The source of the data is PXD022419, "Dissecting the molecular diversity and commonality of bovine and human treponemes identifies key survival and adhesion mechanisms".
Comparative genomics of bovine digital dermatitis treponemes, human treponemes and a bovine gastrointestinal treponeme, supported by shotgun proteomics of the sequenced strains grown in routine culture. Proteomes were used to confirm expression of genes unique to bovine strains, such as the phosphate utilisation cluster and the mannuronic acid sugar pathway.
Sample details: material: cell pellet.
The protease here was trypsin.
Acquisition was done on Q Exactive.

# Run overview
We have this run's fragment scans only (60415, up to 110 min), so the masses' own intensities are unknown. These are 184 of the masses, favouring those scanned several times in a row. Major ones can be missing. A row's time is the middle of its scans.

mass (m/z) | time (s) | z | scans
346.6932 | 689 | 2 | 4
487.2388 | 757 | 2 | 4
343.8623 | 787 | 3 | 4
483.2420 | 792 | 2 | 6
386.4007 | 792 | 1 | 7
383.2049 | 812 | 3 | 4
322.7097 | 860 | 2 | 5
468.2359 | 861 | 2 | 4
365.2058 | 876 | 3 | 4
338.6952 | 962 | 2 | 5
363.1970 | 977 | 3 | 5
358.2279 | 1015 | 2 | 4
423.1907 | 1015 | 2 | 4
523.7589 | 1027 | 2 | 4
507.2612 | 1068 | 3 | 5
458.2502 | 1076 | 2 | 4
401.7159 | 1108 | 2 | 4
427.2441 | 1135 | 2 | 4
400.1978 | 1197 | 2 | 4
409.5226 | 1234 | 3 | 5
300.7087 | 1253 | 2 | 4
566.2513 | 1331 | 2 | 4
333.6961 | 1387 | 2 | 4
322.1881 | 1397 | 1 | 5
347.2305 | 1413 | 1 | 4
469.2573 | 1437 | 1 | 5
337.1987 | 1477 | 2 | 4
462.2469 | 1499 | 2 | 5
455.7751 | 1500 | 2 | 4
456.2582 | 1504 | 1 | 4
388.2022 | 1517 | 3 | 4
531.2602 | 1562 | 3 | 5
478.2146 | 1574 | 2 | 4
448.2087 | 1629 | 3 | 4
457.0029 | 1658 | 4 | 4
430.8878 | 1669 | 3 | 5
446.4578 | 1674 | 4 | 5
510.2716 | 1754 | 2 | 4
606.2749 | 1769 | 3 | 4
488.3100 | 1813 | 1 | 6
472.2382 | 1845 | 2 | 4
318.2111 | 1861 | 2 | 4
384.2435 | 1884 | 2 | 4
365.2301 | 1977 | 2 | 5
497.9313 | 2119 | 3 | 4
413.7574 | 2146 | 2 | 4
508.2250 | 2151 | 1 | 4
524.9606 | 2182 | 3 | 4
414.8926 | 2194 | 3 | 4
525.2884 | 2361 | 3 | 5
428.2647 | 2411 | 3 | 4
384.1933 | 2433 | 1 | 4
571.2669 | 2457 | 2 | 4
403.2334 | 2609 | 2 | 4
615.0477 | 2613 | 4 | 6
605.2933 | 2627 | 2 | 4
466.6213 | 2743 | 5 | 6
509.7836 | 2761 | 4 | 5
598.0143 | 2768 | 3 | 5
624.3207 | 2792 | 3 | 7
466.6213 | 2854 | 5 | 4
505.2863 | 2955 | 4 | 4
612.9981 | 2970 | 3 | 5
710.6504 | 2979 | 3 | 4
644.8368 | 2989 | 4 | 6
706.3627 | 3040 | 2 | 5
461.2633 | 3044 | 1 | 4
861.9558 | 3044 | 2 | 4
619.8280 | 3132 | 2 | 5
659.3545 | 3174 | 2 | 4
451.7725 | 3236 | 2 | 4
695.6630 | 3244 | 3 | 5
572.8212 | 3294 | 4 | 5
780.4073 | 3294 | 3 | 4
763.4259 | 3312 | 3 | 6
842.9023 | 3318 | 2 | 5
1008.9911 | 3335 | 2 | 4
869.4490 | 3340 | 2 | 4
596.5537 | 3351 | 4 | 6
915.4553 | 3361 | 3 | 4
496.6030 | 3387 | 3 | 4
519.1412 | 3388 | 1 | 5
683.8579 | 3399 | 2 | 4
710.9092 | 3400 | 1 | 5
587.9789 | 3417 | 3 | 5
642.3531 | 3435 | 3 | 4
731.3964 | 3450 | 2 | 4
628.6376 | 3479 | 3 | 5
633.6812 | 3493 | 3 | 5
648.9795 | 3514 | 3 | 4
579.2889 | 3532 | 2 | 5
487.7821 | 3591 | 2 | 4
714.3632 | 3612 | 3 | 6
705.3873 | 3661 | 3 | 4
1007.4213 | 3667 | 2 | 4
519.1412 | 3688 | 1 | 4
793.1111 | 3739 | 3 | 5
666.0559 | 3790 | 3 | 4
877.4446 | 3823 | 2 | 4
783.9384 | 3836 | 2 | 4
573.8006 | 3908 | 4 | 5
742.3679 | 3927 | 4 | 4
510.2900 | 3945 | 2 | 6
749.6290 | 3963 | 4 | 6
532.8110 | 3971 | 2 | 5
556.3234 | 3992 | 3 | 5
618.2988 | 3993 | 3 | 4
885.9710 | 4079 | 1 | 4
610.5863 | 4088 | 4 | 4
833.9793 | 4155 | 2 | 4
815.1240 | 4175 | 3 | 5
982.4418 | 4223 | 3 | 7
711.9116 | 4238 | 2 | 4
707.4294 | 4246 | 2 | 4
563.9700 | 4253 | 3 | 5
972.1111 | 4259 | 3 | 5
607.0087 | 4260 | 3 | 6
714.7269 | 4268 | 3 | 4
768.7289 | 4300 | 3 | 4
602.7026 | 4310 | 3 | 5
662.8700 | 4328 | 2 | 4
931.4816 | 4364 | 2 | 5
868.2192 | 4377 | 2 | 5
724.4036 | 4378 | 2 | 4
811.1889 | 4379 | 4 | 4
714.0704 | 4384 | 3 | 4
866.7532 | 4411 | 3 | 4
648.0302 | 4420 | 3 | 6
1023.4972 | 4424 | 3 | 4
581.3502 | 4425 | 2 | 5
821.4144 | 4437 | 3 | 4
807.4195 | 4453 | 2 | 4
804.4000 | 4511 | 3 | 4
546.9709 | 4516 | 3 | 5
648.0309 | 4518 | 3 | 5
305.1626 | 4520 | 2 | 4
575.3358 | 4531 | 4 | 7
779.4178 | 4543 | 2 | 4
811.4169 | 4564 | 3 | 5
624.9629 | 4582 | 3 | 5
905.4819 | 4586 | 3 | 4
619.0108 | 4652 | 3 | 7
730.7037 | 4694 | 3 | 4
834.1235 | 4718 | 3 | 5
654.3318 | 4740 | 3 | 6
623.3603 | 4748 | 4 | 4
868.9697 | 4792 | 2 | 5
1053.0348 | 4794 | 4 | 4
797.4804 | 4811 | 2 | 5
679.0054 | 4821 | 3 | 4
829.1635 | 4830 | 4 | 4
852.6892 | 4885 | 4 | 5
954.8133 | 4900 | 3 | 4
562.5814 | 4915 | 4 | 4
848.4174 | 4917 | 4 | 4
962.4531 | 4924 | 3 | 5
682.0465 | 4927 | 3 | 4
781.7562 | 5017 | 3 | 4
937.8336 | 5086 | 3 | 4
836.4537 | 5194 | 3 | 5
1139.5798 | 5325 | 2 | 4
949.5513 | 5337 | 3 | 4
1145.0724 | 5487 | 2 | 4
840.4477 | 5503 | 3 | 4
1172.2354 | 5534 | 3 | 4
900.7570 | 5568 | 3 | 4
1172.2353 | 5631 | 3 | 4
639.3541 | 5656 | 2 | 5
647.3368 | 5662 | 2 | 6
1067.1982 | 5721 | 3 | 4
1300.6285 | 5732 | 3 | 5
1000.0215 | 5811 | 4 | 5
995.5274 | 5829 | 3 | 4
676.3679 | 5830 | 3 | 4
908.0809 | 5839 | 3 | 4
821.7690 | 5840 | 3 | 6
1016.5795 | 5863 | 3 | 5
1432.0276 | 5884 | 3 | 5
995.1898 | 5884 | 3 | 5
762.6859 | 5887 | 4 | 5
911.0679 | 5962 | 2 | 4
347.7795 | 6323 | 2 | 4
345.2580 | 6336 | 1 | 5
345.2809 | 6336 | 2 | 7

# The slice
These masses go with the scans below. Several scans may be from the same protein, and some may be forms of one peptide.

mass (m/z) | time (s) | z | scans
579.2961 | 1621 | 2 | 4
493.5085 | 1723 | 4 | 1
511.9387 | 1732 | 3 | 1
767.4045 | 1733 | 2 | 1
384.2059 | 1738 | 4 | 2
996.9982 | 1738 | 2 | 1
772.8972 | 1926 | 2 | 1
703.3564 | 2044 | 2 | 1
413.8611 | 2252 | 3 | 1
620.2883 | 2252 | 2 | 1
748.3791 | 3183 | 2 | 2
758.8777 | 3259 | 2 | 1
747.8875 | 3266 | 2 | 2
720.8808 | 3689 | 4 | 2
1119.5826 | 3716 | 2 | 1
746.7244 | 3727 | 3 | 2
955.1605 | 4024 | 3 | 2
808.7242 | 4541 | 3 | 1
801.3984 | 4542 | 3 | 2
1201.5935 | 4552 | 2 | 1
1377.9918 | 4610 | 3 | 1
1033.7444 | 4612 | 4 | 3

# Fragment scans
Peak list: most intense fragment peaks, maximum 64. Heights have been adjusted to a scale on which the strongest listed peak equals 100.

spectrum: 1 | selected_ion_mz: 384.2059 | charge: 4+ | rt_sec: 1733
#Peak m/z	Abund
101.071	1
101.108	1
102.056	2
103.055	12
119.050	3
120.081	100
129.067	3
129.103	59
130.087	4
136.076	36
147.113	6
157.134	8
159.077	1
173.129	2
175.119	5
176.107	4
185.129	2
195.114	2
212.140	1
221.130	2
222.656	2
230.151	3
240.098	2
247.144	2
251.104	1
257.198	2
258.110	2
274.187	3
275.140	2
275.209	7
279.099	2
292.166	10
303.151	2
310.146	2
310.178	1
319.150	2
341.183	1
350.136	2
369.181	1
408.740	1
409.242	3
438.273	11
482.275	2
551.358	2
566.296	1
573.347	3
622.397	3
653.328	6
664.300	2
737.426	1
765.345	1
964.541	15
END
Possible peptides:
1) FTKEQYDAIYKK	high, 99%
Peak identities: 120.081 -> imm. F, 129.103 -> y1-H2O, 136.076 -> imm. Y, 438.273 -> y3, 292.166 -> internal YK, 157.134 -> internal AI-CO, 275.209 -> y2, 147.113 -> y1, 130.087 -> y1-NH3, 622.397 -> y5, 230.151 -> internal TK, 279.099 -> internal YD, 240.098 -> internal EQ-H2O, 551.358 -> y4, 221.130 -> a2, 185.129 -> internal AI, 258.110 -> internal EQ, 350.136 -> internal YDA, 102.056 -> imm. E, 257.198 -> y2-H2O, 737.426 -> y6, 101.071 -> imm. Q, 101.108 -> imm. K, 251.104 -> internal YD-CO, 212.140 -> internal TK-H2O

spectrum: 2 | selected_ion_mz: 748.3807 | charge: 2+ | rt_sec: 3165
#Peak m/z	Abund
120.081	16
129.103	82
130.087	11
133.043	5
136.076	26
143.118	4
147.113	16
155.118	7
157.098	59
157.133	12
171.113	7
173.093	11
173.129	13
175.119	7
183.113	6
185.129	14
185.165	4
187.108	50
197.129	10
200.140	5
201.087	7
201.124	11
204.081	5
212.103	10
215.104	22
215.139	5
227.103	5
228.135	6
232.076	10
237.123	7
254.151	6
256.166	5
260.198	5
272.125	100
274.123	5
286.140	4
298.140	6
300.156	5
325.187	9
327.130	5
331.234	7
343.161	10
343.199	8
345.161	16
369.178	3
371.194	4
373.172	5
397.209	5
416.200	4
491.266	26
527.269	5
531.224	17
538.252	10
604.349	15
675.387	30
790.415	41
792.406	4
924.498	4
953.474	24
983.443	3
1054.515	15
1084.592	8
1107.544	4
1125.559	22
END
Possible peptides:
1) GVDVATYN(+0.98)ALC(+57.02)AIK	high, 99%
Peak identities: 272.125 -> b3, 129.103 -> a2, 157.098 -> b2, 187.108 -> internal VD-CO, 790.415 -> y7, 675.387 -> y6, 136.076 -> imm. Y, 491.266 -> y4, 953.474 -> y8, 1125.559 -> y10, 215.104 -> internal VD, 345.161 -> internal ALC(+57.02), 147.113 -> y1, 604.349 -> y5, 185.129 -> internal AL, 157.133 -> internal AL-CO, 130.087 -> y1-NH3, 173.093 -> internal AT, 232.076 -> internal C(+57.02)A, 343.199 -> a4, 171.113 -> internal VA, 331.234 -> y3, 133.043 -> imm. C(cam), 204.081 -> internal C(+57.02)A-CO, 260.198 -> y2, 274.123 -> internal LC(+57.02), 300.156 -> internal N(+0.98)AL, 286.140 -> internal DVA, 416.200 -> internal ALC(+57.02)A, 1107.544 -> y10-H2O, 371.194 -> b4, 143.118 -> internal VA-CO

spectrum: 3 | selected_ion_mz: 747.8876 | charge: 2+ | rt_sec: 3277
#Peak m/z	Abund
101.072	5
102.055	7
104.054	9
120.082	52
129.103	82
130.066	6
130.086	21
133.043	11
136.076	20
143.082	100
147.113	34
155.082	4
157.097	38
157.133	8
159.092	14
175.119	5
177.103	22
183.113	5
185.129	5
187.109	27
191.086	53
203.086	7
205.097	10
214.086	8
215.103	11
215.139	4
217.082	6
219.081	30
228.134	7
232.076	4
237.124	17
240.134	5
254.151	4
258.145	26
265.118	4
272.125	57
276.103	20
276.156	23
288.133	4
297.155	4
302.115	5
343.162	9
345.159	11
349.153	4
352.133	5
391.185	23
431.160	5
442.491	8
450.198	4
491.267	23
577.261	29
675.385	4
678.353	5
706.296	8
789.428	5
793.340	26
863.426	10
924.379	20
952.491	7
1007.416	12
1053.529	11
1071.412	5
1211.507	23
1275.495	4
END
Compared with scan 2, the neutral mass is about 0.99 Da lighter. Recurring here: scan 2's b2, b3, y1, y4 and y6. Shifted by that mass: scan 2's y7 to 789.428, y8 to 952.491.
Possible peptides:
1) GVDVATYNALC(+57.02)AIK	high, 99%
Peak identities: 129.103 -> a2, 272.125 -> b3, 157.097 -> b2, 147.113 -> y1, 491.267 -> y4, 130.086 -> y1-NH3, 136.076 -> imm. Y, 133.043 -> imm. C(cam), 345.159 -> internal ALC(+57.02), 1053.529 -> y9, 952.491 -> y8, 789.428 -> y7, 349.153 -> internal YNA, 450.198 -> internal ATYN, 675.385 -> y6
Probably mixed in: SMGFM(+15.99)MSEWDEK/2 at m/z 747.29, with 219.081 -> b2, 276.103 -> b3, 276.156 -> y2, 391.185 -> y3, 577.261 -> y4, 793.340 -> y6, 924.379 -> y7, 1071.412 -> y8, 1275.495 -> y10

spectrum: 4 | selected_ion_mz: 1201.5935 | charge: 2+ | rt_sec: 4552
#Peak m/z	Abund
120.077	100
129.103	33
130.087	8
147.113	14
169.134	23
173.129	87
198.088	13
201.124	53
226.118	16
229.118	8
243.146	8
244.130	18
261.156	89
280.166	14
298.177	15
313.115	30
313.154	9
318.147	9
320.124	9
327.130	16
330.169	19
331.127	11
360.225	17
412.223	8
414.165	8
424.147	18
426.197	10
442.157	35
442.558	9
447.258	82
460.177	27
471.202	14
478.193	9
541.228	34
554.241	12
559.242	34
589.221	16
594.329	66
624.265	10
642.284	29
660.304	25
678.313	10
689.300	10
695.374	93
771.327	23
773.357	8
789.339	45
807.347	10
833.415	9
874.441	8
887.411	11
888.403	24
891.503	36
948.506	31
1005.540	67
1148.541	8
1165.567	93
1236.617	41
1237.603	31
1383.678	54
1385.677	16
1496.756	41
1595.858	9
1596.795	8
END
Possible peptides:
1) SLFDGGTEVIFAC(+57.02)GGPVTFSVNK	high, 99%
Peak identities: 695.374 -> y6, 1165.567 -> y11, 261.156 -> y2, 173.129 -> a2, 447.258 -> y4, 1005.540 -> y10, 594.329 -> y5, 1383.678 -> y13, 201.124 -> b2, 789.339 -> b8-H2O, 1236.617 -> y12, 1496.756 -> y14, 891.503 -> y8, 129.103 -> y1-H2O, 948.506 -> y9, 1237.603 -> b12, 660.304 -> b7-H2O, 888.403 -> b9-H2O, 330.169 -> internal TEV, 244.130 -> y2-NH3, 360.225 -> y3, 298.177 -> internal PVT, 147.113 -> y1, 280.166 -> internal PVT-H2O, 331.127 -> internal DGGT, 807.347 -> b8, 678.313 -> b7, 320.124 -> internal FDG, 243.146 -> y2-H2O, 229.118 -> internal EV, 130.087 -> y1-NH3

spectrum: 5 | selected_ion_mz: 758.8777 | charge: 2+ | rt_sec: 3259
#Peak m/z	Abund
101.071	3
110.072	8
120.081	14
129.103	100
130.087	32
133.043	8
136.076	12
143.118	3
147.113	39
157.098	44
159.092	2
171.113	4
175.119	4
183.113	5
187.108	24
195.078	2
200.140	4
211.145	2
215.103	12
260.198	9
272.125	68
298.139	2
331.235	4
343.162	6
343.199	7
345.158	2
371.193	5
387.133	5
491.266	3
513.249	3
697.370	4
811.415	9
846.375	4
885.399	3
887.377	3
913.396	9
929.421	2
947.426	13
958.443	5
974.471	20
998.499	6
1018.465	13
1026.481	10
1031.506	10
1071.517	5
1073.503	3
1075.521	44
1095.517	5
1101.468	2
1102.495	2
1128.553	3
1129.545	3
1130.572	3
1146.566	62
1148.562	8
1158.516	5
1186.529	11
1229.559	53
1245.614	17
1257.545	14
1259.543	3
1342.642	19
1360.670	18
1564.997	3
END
Possible peptides: no confident match

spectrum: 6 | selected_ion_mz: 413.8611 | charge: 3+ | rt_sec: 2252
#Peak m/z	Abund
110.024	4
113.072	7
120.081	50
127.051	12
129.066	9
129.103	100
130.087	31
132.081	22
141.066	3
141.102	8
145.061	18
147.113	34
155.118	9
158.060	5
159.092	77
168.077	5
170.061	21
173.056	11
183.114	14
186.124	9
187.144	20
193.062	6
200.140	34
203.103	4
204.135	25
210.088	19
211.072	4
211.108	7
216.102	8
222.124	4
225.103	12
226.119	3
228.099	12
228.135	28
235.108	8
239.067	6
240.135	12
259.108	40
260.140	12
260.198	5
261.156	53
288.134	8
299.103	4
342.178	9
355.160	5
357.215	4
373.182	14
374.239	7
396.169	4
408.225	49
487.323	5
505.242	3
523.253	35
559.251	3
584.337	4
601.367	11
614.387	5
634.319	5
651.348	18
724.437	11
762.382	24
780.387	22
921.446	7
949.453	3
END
Possible peptides:
1) DGTWEKDFGGK	high, 99%
Peak identities: 129.103 -> y1-H2O, 159.092 -> imm. W, 261.156 -> y3, 120.081 -> imm. F, 408.225 -> y4, 523.253 -> y5, 147.113 -> y1, 130.087 -> y1-NH3, 204.135 -> y2, 762.382 -> y7-H2O, 780.387 -> y7, 651.348 -> y6, 145.061 -> a2, 260.140 -> internal TW-CO, 173.056 -> b2, 186.124 -> y2-H2O, 288.134 -> internal TW, 634.319 -> y6-NH3, 559.251 -> internal WEKD, 505.242 -> y5-H2O
Probably mixed in: NLNLNIK/2 at m/z 414.75, with 228.135 -> b2, 260.198 -> y2, 342.178 -> b3, 374.239 -> y3, 487.323 -> y4, 601.367 -> y5

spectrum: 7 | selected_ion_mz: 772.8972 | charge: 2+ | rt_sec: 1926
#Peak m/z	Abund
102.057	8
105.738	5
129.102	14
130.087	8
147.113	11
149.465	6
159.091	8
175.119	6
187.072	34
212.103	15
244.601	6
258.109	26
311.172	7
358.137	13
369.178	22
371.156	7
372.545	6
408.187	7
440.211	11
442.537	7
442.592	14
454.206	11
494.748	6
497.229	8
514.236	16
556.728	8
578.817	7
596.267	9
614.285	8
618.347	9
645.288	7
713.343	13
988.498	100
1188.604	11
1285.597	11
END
Possible peptides:
1) EGAVSLPSADKDVEK	fairly high, 90%
Peak identities: 988.498 -> y9, 187.072 -> b2, 258.109 -> b3, 129.102 -> y1-H2O, 147.113 -> y1, 1188.604 -> y11, 618.347 -> y5, 130.087 -> y1-NH3, 102.057 -> a1, 371.156 -> internal PSAD, 494.748 -> y9++

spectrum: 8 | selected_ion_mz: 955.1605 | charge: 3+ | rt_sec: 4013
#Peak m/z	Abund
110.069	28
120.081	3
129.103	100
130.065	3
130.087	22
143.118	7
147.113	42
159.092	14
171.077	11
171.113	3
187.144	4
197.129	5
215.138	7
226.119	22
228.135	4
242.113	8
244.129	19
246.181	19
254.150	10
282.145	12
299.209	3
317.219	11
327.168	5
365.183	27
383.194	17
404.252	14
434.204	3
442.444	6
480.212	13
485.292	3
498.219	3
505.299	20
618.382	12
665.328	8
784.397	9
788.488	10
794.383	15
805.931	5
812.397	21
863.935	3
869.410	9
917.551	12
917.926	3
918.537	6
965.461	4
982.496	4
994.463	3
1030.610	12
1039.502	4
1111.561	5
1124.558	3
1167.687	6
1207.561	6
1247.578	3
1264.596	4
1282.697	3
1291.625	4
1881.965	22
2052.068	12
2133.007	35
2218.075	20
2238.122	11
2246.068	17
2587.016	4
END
Possible peptides:
1) (-17.03)-QGLTDKWGIGVDSNQNHLEGIITSAVK	high, 99%
Peak identities: 129.103 -> y1-H2O, 147.113 -> y1, 2133.007 -> b20, 110.069 -> imm. H, 365.183 -> b4-H2O, 130.087 -> y1-NH3, 1881.965 -> y18, 812.397 -> b7, 505.299 -> y5, 244.129 -> internal DK, 246.181 -> y2, 383.194 -> b4, 2246.068 -> b21, 794.383 -> b7-H2O, 404.252 -> y4, 159.092 -> imm. W, 480.212 -> b5-H2O, 2052.068 -> y20, 282.145 -> b3, 1030.610 -> y10, 618.382 -> y6, 317.219 -> y3, 2238.122 -> y21, 788.488 -> y8, 254.150 -> a3, 784.397 -> a7, 869.410 -> b8, 143.118 -> internal GL-CO, 215.138 -> internal LT, 1167.687 -> y11, 805.931 -> y15++, 197.129 -> internal LT-H2O, 982.496 -> b9, 965.461 -> b9-NH3, 1039.502 -> b10, 228.135 -> internal GIG, 187.144 -> internal LT-CO, 498.219 -> b5, 171.113 -> internal GL, 299.209 -> y3-H2O

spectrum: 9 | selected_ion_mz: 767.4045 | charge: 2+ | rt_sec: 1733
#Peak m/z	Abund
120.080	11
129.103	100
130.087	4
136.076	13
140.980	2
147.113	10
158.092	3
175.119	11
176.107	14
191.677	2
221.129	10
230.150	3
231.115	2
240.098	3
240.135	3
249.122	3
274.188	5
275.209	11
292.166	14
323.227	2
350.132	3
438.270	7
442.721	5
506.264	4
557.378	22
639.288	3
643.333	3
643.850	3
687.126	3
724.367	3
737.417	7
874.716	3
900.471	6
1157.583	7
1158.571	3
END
The same neutral mass as scan 1, in a different charge state and at about the same time. Shared peaks include that scan's y1, y2, y3 and y6.
Possible peptides:
1) FTKEQYDAIYKK	high, 99%
Peak identities: 129.103 -> y1-H2O, 136.076 -> imm. Y, 275.209 -> y2, 120.080 -> imm. F, 221.129 -> a2, 147.113 -> y1, 438.270 -> y3, 1157.583 -> y9, 737.417 -> y6, 900.471 -> y7, 130.087 -> y1-NH3, 506.264 -> b4, 249.122 -> b2, 350.132 -> internal YDA, 643.333 -> y10++, 231.115 -> b2-H2O

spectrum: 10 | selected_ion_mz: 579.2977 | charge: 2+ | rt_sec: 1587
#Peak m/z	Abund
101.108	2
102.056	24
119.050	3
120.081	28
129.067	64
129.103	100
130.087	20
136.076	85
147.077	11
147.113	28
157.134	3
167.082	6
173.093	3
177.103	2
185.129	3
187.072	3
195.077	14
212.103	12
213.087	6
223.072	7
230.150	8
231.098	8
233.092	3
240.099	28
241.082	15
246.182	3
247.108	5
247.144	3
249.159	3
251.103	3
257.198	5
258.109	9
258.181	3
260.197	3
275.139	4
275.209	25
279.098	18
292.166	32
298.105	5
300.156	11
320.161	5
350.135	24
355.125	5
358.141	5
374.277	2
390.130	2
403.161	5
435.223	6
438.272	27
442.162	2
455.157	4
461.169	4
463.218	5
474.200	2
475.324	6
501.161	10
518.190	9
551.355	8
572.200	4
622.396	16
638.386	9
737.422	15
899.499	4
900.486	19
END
Compared with scan 9, this peptide measures about 376.21 Da lighter. The peaks in common include that scan's y1, y2, y3, y6 and y7.
Possible peptides:
1) EQYDAIYKK	high, 99%
Peak identities: 129.103 -> y1-H2O, 136.076 -> imm. Y, 292.166 -> internal YK, 240.099 -> b2-H2O, 147.113 -> y1, 438.272 -> y3, 275.209 -> y2, 102.056 -> a1, 350.135 -> internal YDA, 130.087 -> y1-NH3, 900.486 -> y7, 279.098 -> internal YD, 622.396 -> y5, 241.082 -> b2-NH3, 737.422 -> y6, 300.156 -> internal DAI, 518.190 -> b4-H2O, 258.109 -> b2, 551.355 -> y4, 463.218 -> internal YDAI, 403.161 -> b3-H2O, 257.198 -> y2-H2O, 185.129 -> internal AI, 157.134 -> internal AI-CO, 258.181 -> y2-NH3, 251.103 -> internal YD-CO, 187.072 -> internal DA, 101.108 -> imm. K

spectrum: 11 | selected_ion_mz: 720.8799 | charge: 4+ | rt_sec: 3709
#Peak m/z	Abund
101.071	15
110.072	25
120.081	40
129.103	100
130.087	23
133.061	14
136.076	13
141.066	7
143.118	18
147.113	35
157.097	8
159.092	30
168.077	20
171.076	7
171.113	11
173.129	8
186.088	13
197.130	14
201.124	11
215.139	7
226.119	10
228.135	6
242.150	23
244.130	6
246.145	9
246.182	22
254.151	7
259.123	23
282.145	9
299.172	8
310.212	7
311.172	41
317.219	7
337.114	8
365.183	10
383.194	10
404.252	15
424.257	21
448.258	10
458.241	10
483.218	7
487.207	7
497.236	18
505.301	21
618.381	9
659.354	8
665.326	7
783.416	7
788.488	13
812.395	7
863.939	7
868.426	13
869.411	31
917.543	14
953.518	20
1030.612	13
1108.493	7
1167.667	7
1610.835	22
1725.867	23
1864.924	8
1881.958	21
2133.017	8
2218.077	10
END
Compared with scan 8, this peptide measures about 17.03 Da heavier. Recurring here: that scan's y3, y4, y5, y6, y8, y10, y11 and y18. Shifted by that mass: scan 8's b3 to 299.172.
Possible peptides:
1) QGLTDKWGIGVDSNQNHLEGIITSAVK	high, 99%
Peak identities: 129.103 -> y1-H2O, 147.113 -> y1, 869.411 -> b8-NH3, 159.092 -> imm. W, 110.072 -> imm. H, 130.087 -> y1-NH3, 1725.867 -> y16, 246.182 -> y2, 1610.835 -> y15, 1881.958 -> y18, 505.301 -> y5, 168.077 -> b2-H2O, 143.118 -> internal GL-CO, 497.236 -> b5-H2O, 101.071 -> a1, 404.252 -> y4, 917.543 -> y9, 197.130 -> internal LT-H2O, 1030.612 -> y10, 788.488 -> y8, 186.088 -> b2, 868.426 -> b8-H2O, 171.113 -> internal GL, 383.194 -> b4-NH3, 282.145 -> b3-NH3, 618.381 -> y6, 157.097 -> internal GV, 299.172 -> b3, 1864.924 -> y18-NH3, 2133.017 -> b20-NH3, 1167.667 -> y11, 215.139 -> internal LT, 812.395 -> b7-NH3, 317.219 -> y3, 228.135 -> internal GIG, 244.130 -> internal DK

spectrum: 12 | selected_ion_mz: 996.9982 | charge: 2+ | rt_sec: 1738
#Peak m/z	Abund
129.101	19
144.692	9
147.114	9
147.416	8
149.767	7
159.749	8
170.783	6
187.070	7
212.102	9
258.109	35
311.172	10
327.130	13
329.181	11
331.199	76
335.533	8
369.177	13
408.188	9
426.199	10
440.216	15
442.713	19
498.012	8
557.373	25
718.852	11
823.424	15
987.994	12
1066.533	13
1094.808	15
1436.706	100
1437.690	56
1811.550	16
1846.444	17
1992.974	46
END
Possible peptides:
1) EGAVSLPSADKDVEKNPSK + a sodium ion in place of a proton (+21.982 Da) (site open)	low, 40%
2) something else	low, 60%
Peak identities: 1436.706 -> y13, 331.199 -> y3, 1992.974 -> precursor, 258.109 -> b3, 129.101 -> y1-H2O, 823.424 -> y7, 1066.533 -> y9, 987.994 -> precursor-H2O++, 718.852 -> y13++, 426.199 -> b5-H2O, 212.102 -> internal NP, 147.114 -> y1, 187.070 -> b2

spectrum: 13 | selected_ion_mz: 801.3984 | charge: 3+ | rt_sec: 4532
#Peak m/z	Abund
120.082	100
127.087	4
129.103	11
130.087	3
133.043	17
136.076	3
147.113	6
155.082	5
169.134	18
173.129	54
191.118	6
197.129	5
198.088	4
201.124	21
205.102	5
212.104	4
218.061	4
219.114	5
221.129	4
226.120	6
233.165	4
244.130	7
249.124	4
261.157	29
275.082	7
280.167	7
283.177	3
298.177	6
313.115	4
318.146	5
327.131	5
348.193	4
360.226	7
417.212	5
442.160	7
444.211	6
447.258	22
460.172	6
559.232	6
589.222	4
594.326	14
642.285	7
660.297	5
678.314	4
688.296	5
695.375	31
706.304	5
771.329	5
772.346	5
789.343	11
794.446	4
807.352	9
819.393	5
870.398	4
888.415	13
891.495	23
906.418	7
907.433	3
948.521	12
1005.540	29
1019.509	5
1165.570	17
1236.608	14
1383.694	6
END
Same neutral mass as scan 4, in a different charge state and at about the same time. Recurring here: that scan's y4, y5, y6, y8, y9, y10, y11 and y12.
Possible peptides:
1) SLFDGGTEVIFAC(+57.02)GGPVTFSVNK	high, 99%
Peak identities: 120.082 -> imm. F, 173.129 -> a2, 695.375 -> y6, 261.157 -> y2, 1005.540 -> y10, 891.495 -> y8, 447.258 -> y4, 201.124 -> b2, 169.134 -> internal PV-CO, 1165.570 -> y11, 133.043 -> imm. C(cam), 594.326 -> y5, 1236.608 -> y12, 888.415 -> b9-H2O, 948.521 -> y9, 129.103 -> y1-H2O, 789.343 -> b8-H2O, 807.352 -> b8, 275.082 -> internal C(+57.02)GG, 280.167 -> internal PVT-H2O, 244.130 -> y2-NH3, 360.226 -> y3, 906.418 -> b9, 298.177 -> internal PVT, 191.118 -> internal FA-CO, 147.113 -> y1, 197.129 -> internal PV, 219.114 -> internal FA, 155.082 -> internal GP, 660.297 -> b7-H2O, 1019.509 -> b10, 218.061 -> internal C(+57.02)G, 678.314 -> b7, 348.193 -> b3, 221.129 -> internal TF-CO, 249.124 -> internal TF, 212.104 -> internal GGP, 127.087 -> internal GP-CO, 794.446 -> y7, 130.087 -> y1-NH3

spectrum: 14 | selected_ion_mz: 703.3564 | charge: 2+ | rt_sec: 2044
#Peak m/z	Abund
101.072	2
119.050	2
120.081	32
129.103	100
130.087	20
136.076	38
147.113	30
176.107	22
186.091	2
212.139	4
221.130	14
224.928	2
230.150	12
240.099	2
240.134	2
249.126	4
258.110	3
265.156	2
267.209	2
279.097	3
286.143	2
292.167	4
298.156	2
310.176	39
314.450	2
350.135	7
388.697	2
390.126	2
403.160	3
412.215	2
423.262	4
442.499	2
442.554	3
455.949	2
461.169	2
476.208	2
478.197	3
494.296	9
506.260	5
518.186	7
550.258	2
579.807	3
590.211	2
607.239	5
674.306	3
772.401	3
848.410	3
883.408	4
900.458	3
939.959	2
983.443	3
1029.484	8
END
Against scan 9, the neutral mass is about 128.10 Da lighter. Recurring here: scan 9's b2, b4 and y1. Shifted by that mass: that scan's y3 to 310.176 (y2 here), y9 to 1029.484 (y8 here).
Possible peptides:
1) FTKEQYDAIYK	high, 99%
Peak identities: 129.103 -> y1-H2O, 310.176 -> y2, 136.076 -> imm. Y, 120.081 -> imm. F, 147.113 -> y1, 130.087 -> y1-NH3, 221.130 -> a2, 230.150 -> internal TK, 494.296 -> y4, 1029.484 -> y8, 350.135 -> internal YDA, 506.260 -> b4, 883.408 -> y7-NH3, 292.167 -> y2-H2O, 212.139 -> internal TK-H2O, 249.126 -> b2, 423.262 -> y3, 478.197 -> internal QYDA, 900.458 -> y7, 772.401 -> y6, 983.443 -> b8, 258.110 -> internal EQ, 279.097 -> internal YD, 240.099 -> internal EQ-H2O, 101.072 -> imm. Q

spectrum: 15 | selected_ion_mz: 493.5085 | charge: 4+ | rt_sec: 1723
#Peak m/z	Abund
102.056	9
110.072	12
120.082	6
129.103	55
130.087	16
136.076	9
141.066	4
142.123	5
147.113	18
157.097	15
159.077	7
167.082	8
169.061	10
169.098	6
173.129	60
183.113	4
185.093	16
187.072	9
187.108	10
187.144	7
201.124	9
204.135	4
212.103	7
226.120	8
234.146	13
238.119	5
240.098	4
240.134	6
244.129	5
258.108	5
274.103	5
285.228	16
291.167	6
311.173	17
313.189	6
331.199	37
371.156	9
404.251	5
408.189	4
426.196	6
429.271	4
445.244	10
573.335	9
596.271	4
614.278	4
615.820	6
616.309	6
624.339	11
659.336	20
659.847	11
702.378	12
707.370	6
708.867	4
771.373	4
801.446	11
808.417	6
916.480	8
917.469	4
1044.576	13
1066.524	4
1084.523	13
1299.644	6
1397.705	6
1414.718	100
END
Relative to scan 7, the neutral mass is about 426.23 Da heavier. Recurring here: scan 7's b2, b3 and y1. Shifted by that mass: scan 7's y5 to 1044.576 (y9 here), y9 to 1414.718 (y13 here).
Possible peptides:
1) EGAVSLPSADKDVEKNPSK	high, 99%
Peak identities: 1414.718 -> y13, 173.129 -> internal SL-CO, 129.103 -> y1-H2O, 331.199 -> y3, 659.336 -> y12++, 147.113 -> y1, 130.087 -> y1-NH3, 185.093 -> internal PS, 157.097 -> y3-H2O++, 234.146 -> y2, 1044.576 -> y9, 702.378 -> y6, 801.446 -> y7, 445.244 -> y4, 169.061 -> b2-H2O, 187.108 -> internal VS, 201.124 -> internal SL, 187.072 -> b2, 102.056 -> a1, 573.335 -> y5, 371.156 -> internal PSAD, 167.082 -> internal PS-H2O, 916.480 -> y8, 212.103 -> internal NP, 159.077 -> a2, 615.820 -> y11++, 169.098 -> internal VS-H2O, 313.189 -> y3-H2O, 426.196 -> b5-H2O, 1299.644 -> y12-H2O, 1397.705 -> y13-NH3, 244.129 -> internal DK, 258.108 -> b3, 274.103 -> internal SAD, 614.278 -> internal PSADKD, 240.098 -> b3-H2O, 183.113 -> internal SL-H2O

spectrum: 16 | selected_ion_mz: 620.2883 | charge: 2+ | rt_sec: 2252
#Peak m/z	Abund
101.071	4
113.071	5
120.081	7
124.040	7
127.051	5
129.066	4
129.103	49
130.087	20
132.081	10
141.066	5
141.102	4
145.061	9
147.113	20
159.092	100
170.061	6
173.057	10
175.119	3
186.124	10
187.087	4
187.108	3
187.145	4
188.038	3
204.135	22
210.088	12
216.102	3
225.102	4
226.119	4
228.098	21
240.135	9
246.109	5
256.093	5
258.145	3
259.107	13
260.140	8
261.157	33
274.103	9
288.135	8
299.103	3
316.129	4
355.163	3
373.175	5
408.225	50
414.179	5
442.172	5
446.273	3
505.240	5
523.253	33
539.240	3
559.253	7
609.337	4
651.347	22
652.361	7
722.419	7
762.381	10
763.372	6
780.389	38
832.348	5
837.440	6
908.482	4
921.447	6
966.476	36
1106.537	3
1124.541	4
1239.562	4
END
The same neutral mass as scan 6, in a different charge state and at about the same time. The peaks in common include scan 6's b2, y1, y2, y3, y4, y5, y6 and y7.
Possible peptides:
1) DGTWEKDFGGK	high, 99%
Peak identities: 159.092 -> imm. W, 408.225 -> y4, 129.103 -> y1-H2O, 780.389 -> y7, 966.476 -> y8, 523.253 -> y5, 261.157 -> y3, 651.347 -> y6, 204.135 -> y2, 147.113 -> y1, 130.087 -> y1-NH3, 762.381 -> y7-H2O, 173.057 -> b2, 186.124 -> y2-H2O, 274.103 -> b3, 240.135 -> internal EK-H2O, 145.061 -> a2, 260.140 -> internal TW-CO, 288.135 -> internal TW, 559.253 -> internal WEKD, 120.081 -> imm. F, 763.372 -> y7-NH3, 256.093 -> b3-H2O, 505.240 -> y5-H2O, 442.172 -> b4-H2O, 246.109 -> a3, 832.348 -> b7, 373.175 -> internal EKD, 1124.541 -> y10, 316.129 -> internal WE, 1239.562 -> precursor, 1106.537 -> y10-H2O, 187.108 -> y2-NH3, 258.145 -> internal EK, 355.163 -> internal EKD-H2O

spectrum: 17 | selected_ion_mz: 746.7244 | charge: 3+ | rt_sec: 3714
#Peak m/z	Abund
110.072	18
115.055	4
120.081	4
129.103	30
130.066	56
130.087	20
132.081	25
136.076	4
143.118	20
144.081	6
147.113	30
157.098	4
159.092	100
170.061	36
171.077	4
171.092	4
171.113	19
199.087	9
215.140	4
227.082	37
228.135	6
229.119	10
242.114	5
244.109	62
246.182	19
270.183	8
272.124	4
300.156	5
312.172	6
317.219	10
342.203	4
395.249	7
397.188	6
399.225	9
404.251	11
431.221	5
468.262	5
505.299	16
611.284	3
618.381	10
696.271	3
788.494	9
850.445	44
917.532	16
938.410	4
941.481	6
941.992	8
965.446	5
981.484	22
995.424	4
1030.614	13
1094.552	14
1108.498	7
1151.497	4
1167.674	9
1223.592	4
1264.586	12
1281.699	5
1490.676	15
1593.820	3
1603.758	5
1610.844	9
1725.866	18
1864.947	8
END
Relative to scan 11, this peptide measures about 642.34 Da lighter. Shared peaks include that scan's y5, y6, y8, y9, y10, y11, y15 and y16.
Possible peptides:
1) WGIGVDSNQNHLEGIITSAVK	high, 99%
Peak identities: 159.092 -> imm. W, 244.109 -> b2, 147.113 -> y1, 129.103 -> y1-H2O, 143.118 -> internal GI-CO, 130.087 -> y1-NH3, 171.113 -> internal GI, 246.182 -> y2, 110.072 -> imm. H, 1725.866 -> y16, 505.299 -> y5, 917.532 -> y9, 1490.676 -> b14-NH3, 1030.614 -> y10, 404.251 -> y4, 618.381 -> y6, 317.219 -> y3, 1610.844 -> y15, 788.494 -> y8, 1167.674 -> y11, 1864.947 -> y18-NH3, 270.183 -> internal IGV, 941.481 -> y18++, 228.135 -> internal GIG, 300.156 -> internal LEG, 1281.699 -> y12, 1603.758 -> b15-NH3, 215.140 -> internal IT, 157.098 -> internal GV, 272.124 -> internal GVD, 1593.820 -> y15-NH3

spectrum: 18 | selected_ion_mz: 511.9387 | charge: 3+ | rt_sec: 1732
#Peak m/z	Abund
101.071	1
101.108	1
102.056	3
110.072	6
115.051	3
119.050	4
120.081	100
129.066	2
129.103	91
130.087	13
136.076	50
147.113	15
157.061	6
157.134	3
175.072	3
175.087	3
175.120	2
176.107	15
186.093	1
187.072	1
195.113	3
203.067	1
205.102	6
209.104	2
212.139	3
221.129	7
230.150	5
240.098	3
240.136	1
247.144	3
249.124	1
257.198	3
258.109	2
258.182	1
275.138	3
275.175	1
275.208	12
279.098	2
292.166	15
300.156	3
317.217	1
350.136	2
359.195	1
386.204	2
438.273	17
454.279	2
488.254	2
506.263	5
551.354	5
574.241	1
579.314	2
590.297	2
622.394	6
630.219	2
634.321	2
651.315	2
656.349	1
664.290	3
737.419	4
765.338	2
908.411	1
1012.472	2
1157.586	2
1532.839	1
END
Same neutral mass as scan 9, in a different charge state and at about the same time. Shared peaks include that scan's b2, b4, y1, y2, y3, y6 and y9.
Possible peptides:
1) FTKEQYDAIYKK	high, 99%
Peak identities: 120.081 -> imm. F, 129.103 -> y1-H2O, 136.076 -> imm. Y, 438.273 -> y3, 147.113 -> y1, 292.166 -> internal YK, 130.087 -> y1-NH3, 275.208 -> y2, 221.129 -> a2, 622.394 -> y5, 230.150 -> internal TK, 551.354 -> y4, 506.263 -> b4, 737.419 -> y6, 300.156 -> internal DAI, 212.139 -> internal TK-H2O, 257.198 -> y2-H2O, 102.056 -> imm. E, 240.098 -> internal EQ-H2O, 386.204 -> internal KEQ, 1157.586 -> y9, 258.109 -> internal EQ, 279.098 -> internal YD, 350.136 -> internal YDA, 488.254 -> b4-H2O, 634.321 -> b5, 258.182 -> y2-NH3, 249.124 -> b2, 101.071 -> imm. Q, 187.072 -> internal DA, 359.195 -> internal TKE, 101.108 -> imm. K

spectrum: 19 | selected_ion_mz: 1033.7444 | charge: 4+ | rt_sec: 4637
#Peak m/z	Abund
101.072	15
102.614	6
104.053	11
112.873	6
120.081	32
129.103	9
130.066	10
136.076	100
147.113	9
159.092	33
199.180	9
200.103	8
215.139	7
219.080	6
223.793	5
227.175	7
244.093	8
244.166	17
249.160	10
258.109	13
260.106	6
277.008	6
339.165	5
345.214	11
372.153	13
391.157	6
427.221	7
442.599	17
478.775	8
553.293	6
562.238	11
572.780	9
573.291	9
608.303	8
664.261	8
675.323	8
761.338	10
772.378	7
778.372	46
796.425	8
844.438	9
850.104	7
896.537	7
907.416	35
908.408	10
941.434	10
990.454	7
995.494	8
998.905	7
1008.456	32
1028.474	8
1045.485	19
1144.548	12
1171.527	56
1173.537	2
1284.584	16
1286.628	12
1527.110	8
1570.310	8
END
Possible peptides:
1) FGHGYIQGANVAAQELGLAGNEIDMQYLYTGDFQDTPK	fairly high, 90%
Peak identities: 136.076 -> imm. Y, 1171.527 -> y10, 907.416 -> y8, 1008.456 -> y9, 120.081 -> imm. F, 1045.485 -> b10, 244.166 -> y2, 101.072 -> imm. Q, 372.153 -> internal AGNE, 258.109 -> internal QE, 1286.628 -> b13, 1144.548 -> b11, 104.053 -> imm. M, 345.214 -> y3, 562.238 -> b5, 147.113 -> y1, 129.103 -> y1-H2O, 572.780 -> b11++, 1028.474 -> b10-NH3, 200.103 -> internal AQ, 675.323 -> b6, 608.303 -> b12++, 244.093 -> internal NE, 772.378 -> b15++, 990.454 -> y9-H2O, 260.106 -> internal MQ

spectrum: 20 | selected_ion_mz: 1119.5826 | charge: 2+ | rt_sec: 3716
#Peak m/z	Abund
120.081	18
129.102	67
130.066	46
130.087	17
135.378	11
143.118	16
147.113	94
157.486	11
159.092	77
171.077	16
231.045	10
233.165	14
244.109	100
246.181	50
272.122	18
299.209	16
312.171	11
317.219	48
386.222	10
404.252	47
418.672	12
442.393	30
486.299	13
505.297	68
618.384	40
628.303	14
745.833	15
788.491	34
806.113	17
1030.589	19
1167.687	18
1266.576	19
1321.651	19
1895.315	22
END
The same neutral mass as scan 17, in a different charge state and at about the same time. Shared peaks include that scan's b2, y1, y2, y3, y4, y5, y6 and y8.
Possible peptides:
1) WGIGVDSNQNHLEGIITSAVK	high, 99%
Peak identities: 244.109 -> b2, 147.113 -> y1, 159.092 -> imm. W, 505.297 -> y5, 129.102 -> y1-H2O, 246.181 -> y2, 317.219 -> y3, 404.252 -> y4, 618.384 -> y6, 788.491 -> y8, 130.087 -> y1-NH3, 299.209 -> y3-H2O, 745.833 -> b14-NH3++

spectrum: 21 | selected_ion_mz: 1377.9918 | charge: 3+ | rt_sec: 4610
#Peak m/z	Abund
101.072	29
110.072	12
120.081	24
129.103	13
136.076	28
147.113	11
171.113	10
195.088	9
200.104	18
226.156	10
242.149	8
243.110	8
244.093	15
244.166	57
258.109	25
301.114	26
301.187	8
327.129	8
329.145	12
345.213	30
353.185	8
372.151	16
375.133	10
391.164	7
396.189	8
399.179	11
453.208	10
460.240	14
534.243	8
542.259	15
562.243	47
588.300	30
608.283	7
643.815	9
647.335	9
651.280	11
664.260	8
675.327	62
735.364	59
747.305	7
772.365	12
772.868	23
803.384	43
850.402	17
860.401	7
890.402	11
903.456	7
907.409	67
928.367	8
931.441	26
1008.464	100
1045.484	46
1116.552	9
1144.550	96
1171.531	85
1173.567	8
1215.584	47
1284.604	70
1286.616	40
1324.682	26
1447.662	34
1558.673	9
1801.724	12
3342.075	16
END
Same neutral mass as scan 19, in a different charge state and at about the same time. The peaks in common include that scan's b13, b15++, y1, y2, y3, y8, y9 and y10.
Possible peptides:
1) FGHGYIQGANVAAQELGLAGNEIDMQYLYTGDFQDTPK	high, 99%
Peak identities: 1008.464 -> y9, 1144.550 -> b11, 1171.531 -> y10, 1284.604 -> y11, 907.409 -> y8, 675.327 -> b6, 735.364 -> y6, 244.166 -> y2, 1215.584 -> b12, 562.243 -> b5, 1045.484 -> b10, 803.384 -> b7, 1286.616 -> b13, 1447.662 -> y12, 345.213 -> y3, 588.300 -> y5, 101.072 -> imm. Q, 136.076 -> imm. Y, 931.441 -> b9, 301.114 -> internal GNE, 258.109 -> internal QE, 120.081 -> imm. F, 200.104 -> internal AQ, 850.402 -> y7, 372.151 -> internal AGNE, 244.093 -> internal NE, 460.240 -> y4, 129.103 -> y1-H2O, 110.072 -> imm. H, 329.145 -> internal AQE, 772.365 -> b15++, 399.179 -> b4, 890.402 -> y8-NH3, 147.113 -> y1, 171.113 -> internal VA, 375.133 -> internal DMQ, 226.156 -> y2-H2O, 1116.552 -> a11, 643.815 -> b13++, 195.088 -> internal GH, 534.243 -> a5, 243.110 -> internal GAN, 242.149 -> internal IQ, 860.401 -> b8, 391.164 -> internal DFQ

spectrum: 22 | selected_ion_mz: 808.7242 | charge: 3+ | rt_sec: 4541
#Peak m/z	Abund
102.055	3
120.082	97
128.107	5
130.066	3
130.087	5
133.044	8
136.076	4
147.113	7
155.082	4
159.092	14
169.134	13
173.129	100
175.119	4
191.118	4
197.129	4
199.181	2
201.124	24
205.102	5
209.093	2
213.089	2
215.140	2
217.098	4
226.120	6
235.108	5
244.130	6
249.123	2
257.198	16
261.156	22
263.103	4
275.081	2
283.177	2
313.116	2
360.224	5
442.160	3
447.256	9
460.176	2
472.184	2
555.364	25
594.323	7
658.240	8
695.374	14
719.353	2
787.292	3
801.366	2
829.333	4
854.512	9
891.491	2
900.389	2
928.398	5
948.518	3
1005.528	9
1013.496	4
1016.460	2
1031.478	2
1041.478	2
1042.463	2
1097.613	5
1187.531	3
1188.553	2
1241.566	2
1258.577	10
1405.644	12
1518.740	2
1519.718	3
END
Compared with scan 13, the neutral mass is about 21.98 Da heavier. Recurring here: that scan's y2, y3, y4, y5, y6, y8, y9 and y10. Shifted by that mass: that scan's b8 to 829.333, b9 to 928.398, b10 to 1041.478.
Possible peptides:
1) SLFDGGTEVIFAC(+57.02)GGPVTFSVNK, carrying a sodium ion in place of a proton (+21.982 Da) at an undetermined site	fairly high, 90%
Peak identities: 173.129 -> a2, 120.082 -> imm. F, 201.124 -> b2, 261.156 -> y2, 695.374 -> y6, 169.134 -> internal PV-CO, 447.256 -> y4, 1005.528 -> y10, 133.044 -> imm. C(cam), 147.113 -> y1, 594.323 -> y5, 244.130 -> y2-NH3, 235.108 -> internal FS, 130.087 -> y1-NH3, 360.224 -> y3, 928.398 -> b9, 197.129 -> internal PV, 155.082 -> internal GP, 829.333 -> b8, 1013.496 -> a10, 217.098 -> internal FS-H2O, 102.055 -> imm. E, 948.518 -> y9, 1041.478 -> b10, 1188.553 -> b11, 891.491 -> y8, 275.081 -> internal C(+57.02)GG, 249.123 -> internal TF, 1241.566 -> b12-H2O

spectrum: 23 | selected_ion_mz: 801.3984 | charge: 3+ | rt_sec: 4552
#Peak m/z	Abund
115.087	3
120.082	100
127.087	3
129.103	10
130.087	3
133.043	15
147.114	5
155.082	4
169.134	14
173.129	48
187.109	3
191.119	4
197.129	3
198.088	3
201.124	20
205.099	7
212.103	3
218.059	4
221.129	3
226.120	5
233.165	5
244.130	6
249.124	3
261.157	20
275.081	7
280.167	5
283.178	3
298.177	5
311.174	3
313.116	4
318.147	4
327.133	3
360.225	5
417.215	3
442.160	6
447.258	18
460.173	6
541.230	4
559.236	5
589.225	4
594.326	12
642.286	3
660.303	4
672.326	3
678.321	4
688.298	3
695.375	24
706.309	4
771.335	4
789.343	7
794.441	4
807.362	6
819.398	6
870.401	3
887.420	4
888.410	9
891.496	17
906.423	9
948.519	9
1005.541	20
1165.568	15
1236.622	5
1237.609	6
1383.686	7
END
Same precursor as scan 13 and at about the same time. Recurring here: that scan's y5, y6, y7, y8, y9, y10, y11 and y12.
Possible peptides:
1) SLFDGGTEVIFAC(+57.02)GGPVTFSVNK	high, 99%
Peak identities: 120.082 -> imm. F, 173.129 -> a2, 695.375 -> y6, 261.157 -> y2, 201.124 -> b2, 1005.541 -> y10, 447.258 -> y4, 891.496 -> y8, 133.043 -> imm. C(cam), 1165.568 -> y11, 169.134 -> internal PV-CO, 594.326 -> y5, 129.103 -> y1-H2O, 948.519 -> y9, 906.423 -> b9, 888.410 -> b9-H2O, 275.081 -> internal C(+57.02)GG, 1383.686 -> y13, 789.343 -> b8-H2O, 807.362 -> b8, 1237.609 -> b12, 244.130 -> y2-NH3, 147.114 -> y1, 280.167 -> internal PVT-H2O, 298.177 -> internal PVT, 360.225 -> y3, 1236.622 -> y12, 794.441 -> y7, 155.082 -> internal GP, 678.321 -> b7, 660.303 -> b7-H2O, 218.059 -> internal C(+57.02)G, 221.129 -> internal TF-CO, 212.103 -> internal GGP, 127.087 -> internal GP-CO, 197.129 -> internal PV, 130.087 -> y1-NH3, 249.124 -> internal TF, 311.174 -> internal GGPV, 187.109 -> internal SV

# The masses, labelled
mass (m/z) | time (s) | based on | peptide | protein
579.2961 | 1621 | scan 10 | EQYDAIYKK | BMP family ABC transporter substrate-binding protein (A0AAE6M7N3)
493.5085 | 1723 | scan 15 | EGAVSLPSADKDVEKNPSK | BMP family ABC transporter substrate-binding protein (A0AAE6M7N3)
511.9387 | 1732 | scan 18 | FTKEQYDAIYKK | BMP family ABC transporter substrate-binding protein (A0AAE6M7N3)
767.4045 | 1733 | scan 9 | FTKEQYDAIYKK | BMP family ABC transporter substrate-binding protein (A0AAE6M7N3)
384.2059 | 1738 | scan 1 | FTKEQYDAIYKK | BMP family ABC transporter substrate-binding protein (A0AAE6M7N3)
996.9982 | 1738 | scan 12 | EGAVSLPSADKDVEKNPSK plus a sodium ion in place of a proton (+21.982 Da), site not determined (only a guess) | BMP family ABC transporter substrate-binding protein (A0AAE6M7N3), if the peptide is right
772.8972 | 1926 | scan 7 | EGAVSLPSADKDVEK | BMP family ABC transporter substrate-binding protein (A0AAE6M7N3)
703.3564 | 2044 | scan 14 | FTKEQYDAIYK | BMP family ABC transporter substrate-binding protein (A0AAE6M7N3)
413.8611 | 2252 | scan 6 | DGTWEKDFGGK | BMP family ABC transporter substrate-binding protein (A0AAE6M7N3)
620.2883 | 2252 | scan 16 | DGTWEKDFGGK | BMP family ABC transporter substrate-binding protein (A0AAE6M7N3)
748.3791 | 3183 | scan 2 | GVDVATYN(+0.98)ALC(+57.02)AIK | BMP family ABC transporter substrate-binding protein (A0AAE6M7N3)
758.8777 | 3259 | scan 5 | no label | -
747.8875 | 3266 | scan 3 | GVDVATYNALC(+57.02)AIK | BMP family ABC transporter substrate-binding protein (A0AAE6M7N3)
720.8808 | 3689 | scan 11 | QGLTDKWGIGVDSNQNHLEGIITSAVK | BMP family ABC transporter substrate-binding protein (A0AAE6M7N3)
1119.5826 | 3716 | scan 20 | WGIGVDSNQNHLEGIITSAVK | BMP family ABC transporter substrate-binding protein (A0AAE6M7N3)
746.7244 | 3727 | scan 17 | WGIGVDSNQNHLEGIITSAVK | BMP family ABC transporter substrate-binding protein (A0AAE6M7N3)
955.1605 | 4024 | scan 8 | (-17.03)-QGLTDKWGIGVDSNQNHLEGIITSAVK | BMP family ABC transporter substrate-binding protein (A0AAE6M7N3)
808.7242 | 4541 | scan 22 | SLFDGGTEVIFAC(+57.02)GGPVTFSVNK with a sodium ion in place of a proton (+21.982 Da) (unlocalised) | BMP family ABC transporter substrate-binding protein (A0AAE6M7N3)
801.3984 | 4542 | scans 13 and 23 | SLFDGGTEVIFAC(+57.02)GGPVTFSVNK | BMP family ABC transporter substrate-binding protein (A0AAE6M7N3)
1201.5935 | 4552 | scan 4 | SLFDGGTEVIFAC(+57.02)GGPVTFSVNK | BMP family ABC transporter substrate-binding protein (A0AAE6M7N3)
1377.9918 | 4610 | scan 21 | FGHGYIQGANVAAQELGLAGNEIDMQYLYTGDFQDTPK | BMP family ABC transporter substrate-binding protein (A0AAE6M7N3)
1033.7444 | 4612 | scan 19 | FGHGYIQGANVAAQELGLAGNEIDMQYLYTGDFQDTPK | BMP family ABC transporter substrate-binding protein (A0AAE6M7N3)

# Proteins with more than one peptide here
- Scans 1, 2, 3, 4, 6, 7, 8, 9, 10, 11, 13, 14, 15, 16, 17, 18, 19, 20, 21, 22 and 23: 11 peptides of BMP family ABC transporter substrate-binding protein (FUT82_12460, A0AAE6M7N3, Treponema phagedenis). These scans cover residues 182-219, 226-248, 251-302, 310-328 and 332-343 of its 383 residues. Scan 12 may belong here too.